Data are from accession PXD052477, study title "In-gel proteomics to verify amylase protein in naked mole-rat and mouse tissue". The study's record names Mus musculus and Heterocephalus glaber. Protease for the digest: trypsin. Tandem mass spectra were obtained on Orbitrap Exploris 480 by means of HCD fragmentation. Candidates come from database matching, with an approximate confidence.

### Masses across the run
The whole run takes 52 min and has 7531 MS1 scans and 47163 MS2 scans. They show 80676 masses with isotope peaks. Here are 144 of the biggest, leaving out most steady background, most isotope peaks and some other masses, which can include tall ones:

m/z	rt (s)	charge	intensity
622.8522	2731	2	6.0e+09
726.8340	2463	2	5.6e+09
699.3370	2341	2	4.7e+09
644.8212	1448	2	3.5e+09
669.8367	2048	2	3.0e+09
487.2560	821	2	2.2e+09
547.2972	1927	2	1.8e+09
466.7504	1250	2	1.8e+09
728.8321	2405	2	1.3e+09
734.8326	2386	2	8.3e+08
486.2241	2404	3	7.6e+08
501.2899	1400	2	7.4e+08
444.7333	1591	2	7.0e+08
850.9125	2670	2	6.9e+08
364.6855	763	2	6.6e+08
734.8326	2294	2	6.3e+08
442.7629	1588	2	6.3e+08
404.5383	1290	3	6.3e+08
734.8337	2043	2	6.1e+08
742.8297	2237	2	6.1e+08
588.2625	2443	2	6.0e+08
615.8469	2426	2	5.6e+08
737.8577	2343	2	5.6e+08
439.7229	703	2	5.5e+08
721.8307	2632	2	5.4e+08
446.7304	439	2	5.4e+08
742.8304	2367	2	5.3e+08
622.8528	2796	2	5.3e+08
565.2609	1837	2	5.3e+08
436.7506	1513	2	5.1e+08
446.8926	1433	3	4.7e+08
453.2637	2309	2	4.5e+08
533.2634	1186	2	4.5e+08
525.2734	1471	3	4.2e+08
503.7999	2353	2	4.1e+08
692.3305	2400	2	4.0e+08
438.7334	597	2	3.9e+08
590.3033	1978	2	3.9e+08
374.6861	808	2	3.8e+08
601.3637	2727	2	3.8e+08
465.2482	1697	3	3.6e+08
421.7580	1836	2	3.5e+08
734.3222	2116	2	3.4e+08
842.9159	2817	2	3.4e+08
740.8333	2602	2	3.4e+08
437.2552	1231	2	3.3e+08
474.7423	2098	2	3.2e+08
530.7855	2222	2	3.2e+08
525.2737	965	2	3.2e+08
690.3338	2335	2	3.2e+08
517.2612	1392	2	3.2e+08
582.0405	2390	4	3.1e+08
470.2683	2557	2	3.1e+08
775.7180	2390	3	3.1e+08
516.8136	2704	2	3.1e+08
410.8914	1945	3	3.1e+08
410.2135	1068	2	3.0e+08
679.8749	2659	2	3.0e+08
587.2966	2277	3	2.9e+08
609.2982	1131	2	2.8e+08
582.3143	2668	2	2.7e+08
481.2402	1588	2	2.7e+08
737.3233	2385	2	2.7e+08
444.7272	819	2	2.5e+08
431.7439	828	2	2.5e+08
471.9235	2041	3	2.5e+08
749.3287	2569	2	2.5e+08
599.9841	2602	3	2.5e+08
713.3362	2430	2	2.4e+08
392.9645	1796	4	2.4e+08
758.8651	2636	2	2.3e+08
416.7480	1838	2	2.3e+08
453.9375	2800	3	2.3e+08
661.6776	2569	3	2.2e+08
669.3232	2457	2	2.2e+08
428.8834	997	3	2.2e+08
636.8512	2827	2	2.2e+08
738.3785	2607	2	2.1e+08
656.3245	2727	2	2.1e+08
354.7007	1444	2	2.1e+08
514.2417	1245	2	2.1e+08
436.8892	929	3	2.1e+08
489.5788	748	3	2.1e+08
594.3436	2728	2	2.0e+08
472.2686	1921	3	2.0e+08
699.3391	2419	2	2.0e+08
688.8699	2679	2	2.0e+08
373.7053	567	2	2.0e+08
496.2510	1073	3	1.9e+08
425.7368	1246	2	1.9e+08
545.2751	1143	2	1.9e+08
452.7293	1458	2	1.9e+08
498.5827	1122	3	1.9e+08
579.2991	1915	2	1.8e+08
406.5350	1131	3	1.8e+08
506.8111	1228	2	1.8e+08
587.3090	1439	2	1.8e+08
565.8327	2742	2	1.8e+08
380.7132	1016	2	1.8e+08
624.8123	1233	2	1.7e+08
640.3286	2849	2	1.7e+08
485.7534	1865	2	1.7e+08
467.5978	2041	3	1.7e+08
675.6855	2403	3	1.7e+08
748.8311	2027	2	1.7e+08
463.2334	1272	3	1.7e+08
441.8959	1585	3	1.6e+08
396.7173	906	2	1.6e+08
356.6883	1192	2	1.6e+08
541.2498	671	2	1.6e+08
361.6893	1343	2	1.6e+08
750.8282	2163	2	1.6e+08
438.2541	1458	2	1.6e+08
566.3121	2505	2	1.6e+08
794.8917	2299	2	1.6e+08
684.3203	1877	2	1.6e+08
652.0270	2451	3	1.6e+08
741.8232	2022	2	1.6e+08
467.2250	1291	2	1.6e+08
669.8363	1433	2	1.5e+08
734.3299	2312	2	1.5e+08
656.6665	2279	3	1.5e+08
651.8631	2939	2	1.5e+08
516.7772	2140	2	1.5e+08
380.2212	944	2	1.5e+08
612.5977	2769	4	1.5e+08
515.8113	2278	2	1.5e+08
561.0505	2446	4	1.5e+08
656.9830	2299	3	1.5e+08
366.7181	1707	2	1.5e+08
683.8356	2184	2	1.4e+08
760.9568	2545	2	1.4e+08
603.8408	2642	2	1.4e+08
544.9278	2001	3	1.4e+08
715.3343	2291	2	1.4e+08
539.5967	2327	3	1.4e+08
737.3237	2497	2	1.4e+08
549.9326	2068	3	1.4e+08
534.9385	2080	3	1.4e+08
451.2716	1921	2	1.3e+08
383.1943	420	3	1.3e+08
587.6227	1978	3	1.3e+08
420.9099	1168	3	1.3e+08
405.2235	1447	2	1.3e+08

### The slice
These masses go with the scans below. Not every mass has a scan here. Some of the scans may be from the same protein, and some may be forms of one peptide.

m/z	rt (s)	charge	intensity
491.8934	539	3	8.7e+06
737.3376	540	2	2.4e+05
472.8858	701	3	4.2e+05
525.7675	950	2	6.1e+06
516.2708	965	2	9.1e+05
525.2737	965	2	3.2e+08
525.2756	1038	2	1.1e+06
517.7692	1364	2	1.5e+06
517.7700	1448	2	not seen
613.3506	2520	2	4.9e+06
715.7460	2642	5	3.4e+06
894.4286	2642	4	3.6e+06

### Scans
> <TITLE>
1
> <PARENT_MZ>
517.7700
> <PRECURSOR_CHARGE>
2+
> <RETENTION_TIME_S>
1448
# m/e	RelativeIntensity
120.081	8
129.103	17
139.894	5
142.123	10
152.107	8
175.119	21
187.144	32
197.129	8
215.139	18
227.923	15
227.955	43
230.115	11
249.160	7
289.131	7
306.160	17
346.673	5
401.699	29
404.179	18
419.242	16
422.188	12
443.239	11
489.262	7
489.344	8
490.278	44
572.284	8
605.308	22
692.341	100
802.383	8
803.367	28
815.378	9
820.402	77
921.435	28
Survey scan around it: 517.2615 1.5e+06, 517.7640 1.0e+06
Top hit: LTQSN(+0.98)AIMR, 99%
Peak labels: 175.119 -> y1, 306.160 -> y2, 419.242 -> y3, 490.278 -> y4, 605.308 -> y5, 692.341 -> y6, 346.673 -> y6++, 820.402 -> y7, 921.435 -> y8, 215.139 -> b2, 289.131 -> y2-NH3, 802.383 -> y7-H2O, 803.367 -> y7-NH3, 401.699 -> y7-H2O++, 197.129 -> b2-H2O, 187.144 -> a2, 230.115 -> int(TQ)

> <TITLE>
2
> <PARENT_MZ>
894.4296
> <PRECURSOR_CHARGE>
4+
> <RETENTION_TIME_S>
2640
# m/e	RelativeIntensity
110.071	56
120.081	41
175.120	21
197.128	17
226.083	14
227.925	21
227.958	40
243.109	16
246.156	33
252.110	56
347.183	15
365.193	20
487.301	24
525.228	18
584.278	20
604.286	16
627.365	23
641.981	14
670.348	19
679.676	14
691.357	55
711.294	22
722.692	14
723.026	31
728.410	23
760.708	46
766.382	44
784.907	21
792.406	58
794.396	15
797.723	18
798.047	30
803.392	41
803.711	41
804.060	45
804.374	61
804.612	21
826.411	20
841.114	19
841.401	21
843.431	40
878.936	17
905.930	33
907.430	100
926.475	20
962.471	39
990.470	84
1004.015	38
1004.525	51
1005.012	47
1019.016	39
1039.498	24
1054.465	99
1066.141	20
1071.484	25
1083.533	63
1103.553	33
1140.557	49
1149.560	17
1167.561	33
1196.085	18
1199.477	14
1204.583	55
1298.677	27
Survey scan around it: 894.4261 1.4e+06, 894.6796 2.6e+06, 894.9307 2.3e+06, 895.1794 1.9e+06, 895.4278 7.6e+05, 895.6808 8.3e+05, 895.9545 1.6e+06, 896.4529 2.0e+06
Top hit: HNLC(+57.02)GETEEEKIRVDILENQLM(+15.99)DTGM(+15.99)QLAR, 99%
Peak labels: 175.120 -> y1, 246.156 -> y2, 487.301 -> y4, 691.357 -> y6, 792.406 -> y7, 907.430 -> y8, 1054.465 -> y9, 1167.561 -> y10, 584.278 -> y10++, 252.110 -> b2, 365.193 -> b3, 525.228 -> b4, 711.294 -> b6, 1199.477 -> b10, 905.930 -> b15++, 604.286 -> b15+++, 962.471 -> b16++, 641.981 -> b16+++, 1019.016 -> b17++, 679.676 -> b17+++, 1083.533 -> b18++, 722.692 -> b18+++, 1140.557 -> b19++, 760.708 -> b19+++, 1204.583 -> b20++, 803.392 -> b20+++, 728.410 -> y7-CH4SO, 843.431 -> y8-CH4SO, 990.470 -> y9-CH4SO, 1103.553 -> y10-CH4SO, 1149.560 -> y10-H2O, 347.183 -> b3-H2O, 1196.085 -> b20-NH3++, 243.109 -> int(NQ), 110.071 -> Imm-H, 723.026 -> b18+++ isotope

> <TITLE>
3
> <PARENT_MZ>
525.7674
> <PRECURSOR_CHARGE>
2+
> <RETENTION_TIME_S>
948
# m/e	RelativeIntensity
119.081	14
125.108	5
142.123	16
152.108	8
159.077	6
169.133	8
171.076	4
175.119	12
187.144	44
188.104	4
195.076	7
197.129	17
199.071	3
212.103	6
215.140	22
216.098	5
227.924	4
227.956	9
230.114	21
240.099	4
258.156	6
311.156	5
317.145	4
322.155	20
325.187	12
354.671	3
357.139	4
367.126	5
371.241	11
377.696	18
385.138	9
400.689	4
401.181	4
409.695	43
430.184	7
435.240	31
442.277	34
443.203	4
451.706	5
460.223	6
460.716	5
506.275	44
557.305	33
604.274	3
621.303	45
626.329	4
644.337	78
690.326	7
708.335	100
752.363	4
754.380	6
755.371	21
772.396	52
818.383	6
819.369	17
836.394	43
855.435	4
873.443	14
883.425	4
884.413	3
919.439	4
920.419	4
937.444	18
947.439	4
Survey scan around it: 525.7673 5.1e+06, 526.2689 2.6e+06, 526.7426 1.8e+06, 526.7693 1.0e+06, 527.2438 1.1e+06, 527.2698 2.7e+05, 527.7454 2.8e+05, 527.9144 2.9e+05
Against scan 1, this peptide measures about 15.99 Da heavier. Shared peaks include that scan's b2 and y1. Moved by the same mass: scan 1's y2 to 322.155, y3 to 435.240, y4 to 506.275, y5 to 621.303, y6 to 708.335.
Top hit: LTQSN(+0.98)AIM(+15.99)R, 99%
Peak labels: 175.119 -> y1, 322.155 -> y2, 435.240 -> y3, 506.275 -> y4, 621.303 -> y5, 311.156 -> y5++, 708.335 -> y6, 354.671 -> y6++, 836.394 -> y7, 937.444 -> y8, 215.140 -> b2, 258.156 -> y2-CH4SO, 371.241 -> y3-CH4SO, 442.277 -> y4-CH4SO, 557.305 -> y5-CH4SO, 604.274 -> y5-NH3, 644.337 -> y6-CH4SO, 690.326 -> y6-H2O, 772.396 -> y7-CH4SO, 818.383 -> y7-H2O, 819.369 -> y7-NH3, 409.695 -> y7-H2O++, 873.443 -> y8-CH4SO, 919.439 -> y8-H2O, 920.419 -> y8-NH3, 460.223 -> y8-H2O++, 460.716 -> y8-NH3++, 197.129 -> b2-H2O, 325.187 -> b3-H2O, 187.144 -> a2, 188.104 -> int(QS-CO), 212.103 -> int(TQ-H2O), 216.098 -> int(QS), 230.114 -> int(TQ), 317.145 -> int(TQS)

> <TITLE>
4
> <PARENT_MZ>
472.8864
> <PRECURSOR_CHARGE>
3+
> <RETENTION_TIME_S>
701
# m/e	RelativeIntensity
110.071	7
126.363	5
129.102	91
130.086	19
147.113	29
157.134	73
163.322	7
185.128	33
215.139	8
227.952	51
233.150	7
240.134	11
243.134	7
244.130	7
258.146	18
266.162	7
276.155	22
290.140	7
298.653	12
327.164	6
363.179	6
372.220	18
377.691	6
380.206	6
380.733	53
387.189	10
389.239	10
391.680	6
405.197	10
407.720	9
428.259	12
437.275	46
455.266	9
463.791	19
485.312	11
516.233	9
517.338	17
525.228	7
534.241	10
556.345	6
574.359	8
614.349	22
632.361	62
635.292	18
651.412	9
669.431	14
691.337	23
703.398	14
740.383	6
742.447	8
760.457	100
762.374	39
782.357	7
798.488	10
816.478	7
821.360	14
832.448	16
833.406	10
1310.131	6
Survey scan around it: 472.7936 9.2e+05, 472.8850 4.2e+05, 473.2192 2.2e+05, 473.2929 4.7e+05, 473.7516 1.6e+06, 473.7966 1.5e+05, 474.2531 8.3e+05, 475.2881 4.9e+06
Top hit: KHNLCGETEEEK, 99%
Peak labels: 147.113 -> y1, 276.155 -> y2, 405.197 -> y3, 534.241 -> y4, 635.292 -> y5, 821.360 -> y7, 266.162 -> b2, 380.206 -> b3, 298.653 -> b5++, 327.164 -> b6++, 782.357 -> b7, 391.680 -> b7++, 129.102 -> y1-H2O, 130.086 -> y1-NH3, 258.146 -> y2-H2O, 387.189 -> y3-H2O, 516.233 -> y4-H2O, 363.179 -> b3-NH3, 290.140 -> b5-NH3++, 110.071 -> Imm-H

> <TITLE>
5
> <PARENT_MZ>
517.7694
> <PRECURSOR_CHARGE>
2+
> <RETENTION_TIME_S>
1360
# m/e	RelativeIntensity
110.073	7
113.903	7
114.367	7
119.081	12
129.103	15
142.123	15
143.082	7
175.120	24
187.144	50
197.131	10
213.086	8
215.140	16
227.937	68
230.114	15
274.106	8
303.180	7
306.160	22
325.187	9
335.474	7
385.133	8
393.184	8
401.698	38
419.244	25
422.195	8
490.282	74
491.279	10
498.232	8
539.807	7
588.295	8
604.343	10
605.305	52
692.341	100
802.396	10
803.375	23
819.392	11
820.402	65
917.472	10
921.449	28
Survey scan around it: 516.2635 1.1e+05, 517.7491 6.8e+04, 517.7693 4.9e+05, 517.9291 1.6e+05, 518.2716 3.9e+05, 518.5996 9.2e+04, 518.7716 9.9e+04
Same precursor as scan 1. Shared peaks include that scan's y1, y2, y3, y4, y5, y6, y7 and y8.
Top hit: LTQSN(+0.98)AIMR, 99%
Peak labels: 175.120 -> y1, 306.160 -> y2, 419.244 -> y3, 490.282 -> y4, 605.305 -> y5, 692.341 -> y6, 820.402 -> y7, 921.449 -> y8, 215.140 -> b2, 802.396 -> y7-H2O, 803.375 -> y7-NH3, 401.698 -> y7-H2O++, 197.131 -> b2-H2O, 325.187 -> b3-H2O, 187.144 -> a2, 230.114 -> int(TQ), 274.106 -> int(SN(+0.98)A)

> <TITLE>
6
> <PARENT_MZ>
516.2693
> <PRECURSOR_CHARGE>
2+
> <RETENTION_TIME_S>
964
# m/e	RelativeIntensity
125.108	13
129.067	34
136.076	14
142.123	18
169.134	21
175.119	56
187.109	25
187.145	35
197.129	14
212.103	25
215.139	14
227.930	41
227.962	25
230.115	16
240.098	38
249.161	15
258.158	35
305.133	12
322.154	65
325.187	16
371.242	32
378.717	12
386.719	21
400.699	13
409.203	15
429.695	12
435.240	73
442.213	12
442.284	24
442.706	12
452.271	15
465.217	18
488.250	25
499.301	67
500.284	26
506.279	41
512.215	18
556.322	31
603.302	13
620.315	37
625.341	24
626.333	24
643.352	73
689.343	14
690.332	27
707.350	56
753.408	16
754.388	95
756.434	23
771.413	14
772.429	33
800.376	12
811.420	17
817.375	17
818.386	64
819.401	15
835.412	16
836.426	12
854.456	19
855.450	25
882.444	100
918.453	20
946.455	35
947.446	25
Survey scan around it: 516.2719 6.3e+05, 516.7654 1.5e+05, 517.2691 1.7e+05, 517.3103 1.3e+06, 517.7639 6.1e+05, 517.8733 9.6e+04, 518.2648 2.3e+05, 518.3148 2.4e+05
Compared with scan 3, this peptide measures about 19.00 Da lighter. Recurring here: scan 3's y1, y2, y3 and y4. Shifted by that mass: scan 3's y8 to 918.453.
Top hit: LT(-18.01)QSNAIM(+15.99)R, 85%
Peak labels: 175.119 -> y1, 322.154 -> y2, 435.240 -> y3, 506.279 -> y4, 620.315 -> y5, 707.350 -> y6, 835.412 -> y7, 918.453 -> y8, 197.129 -> b2, 325.187 -> b3, 258.158 -> y2-CH4SO, 305.133 -> y2-NH3, 371.242 -> y3-CH4SO, 556.322 -> y5-CH4SO, 603.302 -> y5-NH3, 643.352 -> y6-CH4SO, 689.343 -> y6-H2O, 690.332 -> y6-NH3, 771.413 -> y7-CH4SO, 818.386 -> y7-NH3, 409.203 -> y7-H2O++, 169.134 -> a2

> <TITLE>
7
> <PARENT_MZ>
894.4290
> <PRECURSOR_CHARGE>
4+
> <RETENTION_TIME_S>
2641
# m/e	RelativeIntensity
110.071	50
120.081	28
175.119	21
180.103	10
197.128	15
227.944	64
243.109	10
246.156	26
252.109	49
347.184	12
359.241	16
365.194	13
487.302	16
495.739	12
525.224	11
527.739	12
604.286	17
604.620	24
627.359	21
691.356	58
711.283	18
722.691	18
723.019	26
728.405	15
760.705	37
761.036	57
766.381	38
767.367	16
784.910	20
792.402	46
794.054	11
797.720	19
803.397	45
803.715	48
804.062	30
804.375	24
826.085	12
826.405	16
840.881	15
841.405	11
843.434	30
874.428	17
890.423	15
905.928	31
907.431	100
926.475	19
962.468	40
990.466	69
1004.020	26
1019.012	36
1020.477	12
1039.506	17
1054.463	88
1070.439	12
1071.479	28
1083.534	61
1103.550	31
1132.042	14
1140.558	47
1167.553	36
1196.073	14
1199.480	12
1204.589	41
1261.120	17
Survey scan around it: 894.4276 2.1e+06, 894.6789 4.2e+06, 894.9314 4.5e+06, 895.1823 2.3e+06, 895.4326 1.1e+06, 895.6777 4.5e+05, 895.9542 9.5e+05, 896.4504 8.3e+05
The same precursor as scan 2 and at about the same time. Recurring here: that scan's y1, y2, y4, y6, y7, y8, y9 and y10.
Top hit: HNLC(+57.02)GETEEEKIRVDILENQLM(+15.99)DTGM(+15.99)QLAR, 99%
Peak labels: 175.119 -> y1, 246.156 -> y2, 359.241 -> y3, 487.302 -> y4, 691.356 -> y6, 792.402 -> y7, 907.431 -> y8, 1054.463 -> y9, 527.739 -> y9++, 1167.553 -> y10, 826.405 -> y14++, 252.109 -> b2, 365.194 -> b3, 525.224 -> b4, 711.283 -> b6, 1070.439 -> b9, 1199.480 -> b10, 905.928 -> b15++, 604.286 -> b15+++, 962.468 -> b16++, 1019.012 -> b17++, 1083.534 -> b18++, 722.691 -> b18+++, 1140.558 -> b19++, 760.705 -> b19+++, 1204.589 -> b20++, 803.397 -> b20+++, 1261.120 -> b21++, 627.359 -> y6-CH4SO, 728.405 -> y7-CH4SO, 843.434 -> y8-CH4SO, 990.466 -> y9-CH4SO, 495.739 -> y9-CH4SO++, 1103.550 -> y10-CH4SO, 874.428 -> y15-NH3++, 347.184 -> b3-H2O, 1132.042 -> b19-NH3++, 1196.073 -> b20-NH3++, 243.109 -> int(NQ), 110.071 -> Imm-H, 604.620 -> b15+++ isotope, 723.019 -> b18+++ isotope, 761.036 -> b19+++ isotope

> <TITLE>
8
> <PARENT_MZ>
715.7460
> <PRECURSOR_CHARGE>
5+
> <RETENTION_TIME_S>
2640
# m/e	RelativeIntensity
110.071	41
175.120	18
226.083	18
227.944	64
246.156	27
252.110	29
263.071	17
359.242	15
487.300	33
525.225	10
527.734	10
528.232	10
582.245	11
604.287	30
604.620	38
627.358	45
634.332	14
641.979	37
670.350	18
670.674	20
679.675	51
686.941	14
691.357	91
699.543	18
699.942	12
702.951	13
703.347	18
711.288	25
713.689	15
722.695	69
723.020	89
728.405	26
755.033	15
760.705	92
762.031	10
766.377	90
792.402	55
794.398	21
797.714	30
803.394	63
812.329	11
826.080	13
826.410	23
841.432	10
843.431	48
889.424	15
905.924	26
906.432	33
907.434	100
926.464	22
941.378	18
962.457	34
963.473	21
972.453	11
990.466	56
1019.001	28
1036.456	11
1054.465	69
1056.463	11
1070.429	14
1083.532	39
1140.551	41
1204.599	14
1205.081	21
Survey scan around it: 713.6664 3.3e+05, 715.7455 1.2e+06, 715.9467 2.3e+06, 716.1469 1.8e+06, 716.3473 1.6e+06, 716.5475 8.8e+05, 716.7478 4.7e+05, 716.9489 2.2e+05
Same neutral mass as scan 2, at another charge and at about the same time. Shared peaks include scan 2's b20+++, y1, y2, y4, y6, y7, y8 and y9.
Top hit: HNLC(+57.02)GETEEEKIRVDILENQLM(+15.99)DTGM(+15.99)QLAR, 99%
Peak labels: 175.120 -> y1, 246.156 -> y2, 359.242 -> y3, 487.300 -> y4, 634.332 -> y5, 691.357 -> y6, 792.402 -> y7, 907.434 -> y8, 1054.465 -> y9, 527.734 -> y9++, 252.110 -> b2, 525.225 -> b4, 582.245 -> b5, 711.288 -> b6, 812.329 -> b7, 941.378 -> b8, 1070.429 -> b9, 905.924 -> b15++, 604.287 -> b15+++, 962.457 -> b16++, 641.979 -> b16+++, 1019.001 -> b17++, 679.675 -> b17+++, 1083.532 -> b18++, 722.695 -> b18+++, 1140.551 -> b19++, 760.705 -> b19+++, 803.394 -> b20+++, 627.358 -> y6-CH4SO, 728.405 -> y7-CH4SO, 843.431 -> y8-CH4SO, 889.424 -> y8-H2O, 990.466 -> y9-CH4SO, 1036.456 -> y9-H2O, 702.951 -> precursor-CH4SO^5, 263.071 -> int(M(+15.99)D), 110.071 -> Imm-H, 528.232 -> y9++ isotope, 604.620 -> b15+++ isotope, 906.432 -> b15++ isotope

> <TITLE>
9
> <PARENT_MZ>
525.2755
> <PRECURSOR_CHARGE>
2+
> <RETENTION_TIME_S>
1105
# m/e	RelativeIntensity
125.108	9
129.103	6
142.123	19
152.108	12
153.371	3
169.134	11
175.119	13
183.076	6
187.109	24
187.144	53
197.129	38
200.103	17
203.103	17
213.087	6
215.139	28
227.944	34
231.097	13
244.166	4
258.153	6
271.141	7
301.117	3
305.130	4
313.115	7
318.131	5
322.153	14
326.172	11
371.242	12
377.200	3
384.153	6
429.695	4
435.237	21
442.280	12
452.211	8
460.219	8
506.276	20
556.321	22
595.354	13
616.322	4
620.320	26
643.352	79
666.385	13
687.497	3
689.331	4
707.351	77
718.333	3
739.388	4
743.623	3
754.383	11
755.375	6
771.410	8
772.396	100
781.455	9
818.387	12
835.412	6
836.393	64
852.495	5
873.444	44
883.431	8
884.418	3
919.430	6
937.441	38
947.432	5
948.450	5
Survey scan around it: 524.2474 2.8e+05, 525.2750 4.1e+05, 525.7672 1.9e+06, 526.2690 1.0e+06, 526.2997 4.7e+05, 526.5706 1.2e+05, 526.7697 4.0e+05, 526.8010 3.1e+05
Relative to scan 3, this peptide measures about 0.98 Da lighter. Recurring here: that scan's b2, y1, y2, y3 and y4. Shifted by that mass: that scan's y5 to 620.320, y6 to 707.351, y7 to 835.412.
Top hit: LTQSNAIM(+15.99)R, 99%
Peak labels: 175.119 -> y1, 322.153 -> y2, 435.237 -> y3, 506.276 -> y4, 620.320 -> y5, 707.351 -> y6, 835.412 -> y7, 215.139 -> b2, 305.130 -> y2-NH3, 371.242 -> y3-CH4SO, 442.280 -> y4-CH4SO, 556.321 -> y5-CH4SO, 643.352 -> y6-CH4SO, 689.331 -> y6-H2O, 771.410 -> y7-CH4SO, 818.387 -> y7-NH3, 919.430 -> y8-NH3, 460.219 -> y8-NH3++, 197.129 -> b2-H2O, 326.172 -> b3-NH3, 187.144 -> a2

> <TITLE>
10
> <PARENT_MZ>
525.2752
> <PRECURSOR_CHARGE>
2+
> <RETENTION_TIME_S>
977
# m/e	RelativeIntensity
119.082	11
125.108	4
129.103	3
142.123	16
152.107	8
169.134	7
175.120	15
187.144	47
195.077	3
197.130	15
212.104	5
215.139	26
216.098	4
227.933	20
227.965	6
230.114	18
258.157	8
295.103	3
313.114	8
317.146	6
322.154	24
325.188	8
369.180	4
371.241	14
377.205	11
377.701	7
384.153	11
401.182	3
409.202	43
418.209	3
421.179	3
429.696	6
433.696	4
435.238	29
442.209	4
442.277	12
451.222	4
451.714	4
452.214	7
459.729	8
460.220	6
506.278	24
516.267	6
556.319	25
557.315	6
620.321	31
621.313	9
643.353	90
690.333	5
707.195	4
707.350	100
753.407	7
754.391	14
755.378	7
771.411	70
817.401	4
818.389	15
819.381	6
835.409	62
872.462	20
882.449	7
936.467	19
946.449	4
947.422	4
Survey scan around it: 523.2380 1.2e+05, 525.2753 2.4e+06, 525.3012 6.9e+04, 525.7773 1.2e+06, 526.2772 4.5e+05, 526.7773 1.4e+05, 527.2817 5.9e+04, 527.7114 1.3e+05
The same precursor as scan 9, but 2 min earlier. The peaks in common include that scan's b2, y1, y2, y3, y4, y5, y6 and y7.
Top hit: LTQSNAIM(+15.99)R, 99%
Peak labels: 175.120 -> y1, 322.154 -> y2, 435.238 -> y3, 506.278 -> y4, 620.321 -> y5, 707.350 -> y6, 835.409 -> y7, 418.209 -> y7++, 215.139 -> b2, 258.157 -> y2-CH4SO, 371.241 -> y3-CH4SO, 442.277 -> y4-CH4SO, 556.319 -> y5-CH4SO, 643.353 -> y6-CH4SO, 771.411 -> y7-CH4SO, 817.401 -> y7-H2O, 818.389 -> y7-NH3, 409.202 -> y7-H2O++, 872.462 -> y8-CH4SO, 459.729 -> y8-H2O++, 460.220 -> y8-NH3++, 197.130 -> b2-H2O, 325.188 -> b3-H2O, 187.144 -> a2, 516.267 -> precursor-H2O++, 212.104 -> int(TQ-H2O), 216.098 -> int(QS), 230.114 -> int(TQ), 317.146 -> int(TQS)

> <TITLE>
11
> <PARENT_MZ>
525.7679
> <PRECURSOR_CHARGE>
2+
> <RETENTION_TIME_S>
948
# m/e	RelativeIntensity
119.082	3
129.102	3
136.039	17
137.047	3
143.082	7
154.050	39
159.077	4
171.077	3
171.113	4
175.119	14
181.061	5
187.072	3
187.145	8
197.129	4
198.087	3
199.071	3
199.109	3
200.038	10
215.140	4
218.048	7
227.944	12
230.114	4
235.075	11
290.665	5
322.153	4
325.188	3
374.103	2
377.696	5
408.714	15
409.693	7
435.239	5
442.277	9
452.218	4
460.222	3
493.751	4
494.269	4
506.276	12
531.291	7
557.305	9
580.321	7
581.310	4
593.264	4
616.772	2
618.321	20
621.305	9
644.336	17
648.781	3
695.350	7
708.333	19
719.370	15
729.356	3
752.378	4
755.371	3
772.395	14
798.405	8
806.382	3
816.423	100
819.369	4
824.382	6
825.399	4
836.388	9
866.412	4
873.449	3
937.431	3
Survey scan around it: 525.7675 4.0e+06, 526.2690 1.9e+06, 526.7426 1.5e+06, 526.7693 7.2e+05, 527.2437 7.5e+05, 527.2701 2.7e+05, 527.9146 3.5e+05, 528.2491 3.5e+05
Same precursor as scan 3 and at about the same time. Shared peaks include scan 3's y1, y2, y3, y4, y5, y6, y7 and y8.
Top hit: LTQSN(+0.98)AIM(+15.99)R, 99%
Peak labels: 175.119 -> y1, 322.153 -> y2, 435.239 -> y3, 506.276 -> y4, 621.305 -> y5, 708.333 -> y6, 836.388 -> y7, 937.431 -> y8, 215.140 -> b2, 442.277 -> y4-CH4SO, 557.305 -> y5-CH4SO, 644.336 -> y6-CH4SO, 772.395 -> y7-CH4SO, 819.369 -> y7-NH3, 409.693 -> y7-H2O++, 873.449 -> y8-CH4SO, 460.222 -> y8-H2O++, 197.129 -> b2-H2O, 325.188 -> b3-H2O, 187.145 -> a2

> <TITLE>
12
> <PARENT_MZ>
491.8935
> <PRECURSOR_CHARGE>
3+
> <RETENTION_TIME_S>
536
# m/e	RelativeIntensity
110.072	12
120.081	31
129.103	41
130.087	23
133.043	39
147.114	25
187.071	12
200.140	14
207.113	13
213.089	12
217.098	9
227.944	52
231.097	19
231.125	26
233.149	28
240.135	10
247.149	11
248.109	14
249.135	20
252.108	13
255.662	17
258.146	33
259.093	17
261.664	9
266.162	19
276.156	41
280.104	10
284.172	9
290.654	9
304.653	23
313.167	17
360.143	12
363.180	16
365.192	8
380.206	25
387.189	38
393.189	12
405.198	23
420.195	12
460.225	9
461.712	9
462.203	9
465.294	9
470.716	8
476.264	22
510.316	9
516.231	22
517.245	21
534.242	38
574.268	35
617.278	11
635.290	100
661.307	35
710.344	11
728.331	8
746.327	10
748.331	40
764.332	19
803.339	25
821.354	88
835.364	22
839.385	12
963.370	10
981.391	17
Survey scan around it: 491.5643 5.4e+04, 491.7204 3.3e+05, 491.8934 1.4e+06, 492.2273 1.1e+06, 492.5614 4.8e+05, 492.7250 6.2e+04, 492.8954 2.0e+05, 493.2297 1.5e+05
Against scan 4, the neutral mass is about 57.02 Da heavier. The peaks in common include scan 4's b2, b3, y1, y2, y3, y4, y5 and y7. Shifted by that mass, divided by the ion's charge: scan 4's b7 to 839.385, b7++ to 420.195.
Top hit: KHNLC(+57.02)GETEEEK, 99%
Peak labels: 147.114 -> y1, 276.156 -> y2, 405.198 -> y3, 534.242 -> y4, 635.290 -> y5, 764.332 -> y6, 821.354 -> y7, 981.391 -> y8, 266.162 -> b2, 380.206 -> b3, 247.149 -> b4++, 710.344 -> b6, 839.385 -> b7, 420.195 -> b7++, 470.716 -> b8++, 129.103 -> y1-H2O, 130.087 -> y1-NH3, 258.146 -> y2-H2O, 387.189 -> y3-H2O, 516.231 -> y4-H2O, 617.278 -> y5-H2O, 746.327 -> y6-H2O, 803.339 -> y7-H2O, 963.370 -> y8-H2O, 249.135 -> b2-NH3, 363.180 -> b3-NH3, 476.264 -> b4-NH3, 461.712 -> b8-H2O++, 462.203 -> b8-NH3++, 187.071 -> int(GE), 213.089 -> int(ET-H2O), 231.097 -> int(ET), 252.108 -> int(HN), 259.093 -> int(EE), 360.143 -> int(ETE), 365.192 -> int(HNL), 110.072 -> Imm-H, 133.043 -> Imm-C(cam)
Looks chimeric with: FSSSGGGGGGGR (2+, m/z 491.72): 460.225 -> y6, 574.268 -> y8, 661.307 -> y9, 748.331 -> y10, 835.364 -> y11

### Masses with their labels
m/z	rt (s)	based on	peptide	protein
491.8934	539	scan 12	KHNLC(+57.02)GETEEEK	Glutathione S-transferase (A0AAX6PKH4)
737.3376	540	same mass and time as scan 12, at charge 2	KHNLC(+57.02)GETEEEK	Glutathione S-transferase (A0AAX6PKH4)
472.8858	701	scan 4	KHNLCGETEEEK	Glutathione S-transferase (A0AAX6PKH4)
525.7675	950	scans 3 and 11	LTQSN(+0.98)AIM(+15.99)R	Glutathione S-transferase (A0AAX6PKH4)
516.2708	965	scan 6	LT(-18.01)QSNAIM(+15.99)R	Glutathione S-transferase (A0AAX6PKH4)
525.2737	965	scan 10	LTQSNAIM(+15.99)R	Glutathione S-transferase (A0AAX6PKH4)
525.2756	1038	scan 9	LTQSNAIM(+15.99)R	Glutathione S-transferase (A0AAX6PKH4)
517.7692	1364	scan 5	LTQSN(+0.98)AIMR	Glutathione S-transferase (A0AAX6PKH4)
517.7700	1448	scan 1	LTQSN(+0.98)AIMR	Glutathione S-transferase (A0AAX6PKH4)
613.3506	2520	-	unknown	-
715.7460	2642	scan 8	HNLC(+57.02)GETEEEKIRVDILENQLM(+15.99)DTGM(+15.99)QLAR	Glutathione S-transferase (A0AAX6PKH4)
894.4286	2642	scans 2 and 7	HNLC(+57.02)GETEEEKIRVDILENQLM(+15.99)DTGM(+15.99)QLAR	Glutathione S-transferase (A0AAX6PKH4)

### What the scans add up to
- Scans 1, 2, 3, 4, 5, 6, 7, 8, 9, 10, 11 and 12: 3 peptides of Glutathione S-transferase (LOC101707238, A0AAX6PKH4, Heterocephalus glaber). These scans cover residues 70-78 and 83-113 of its 218 residues.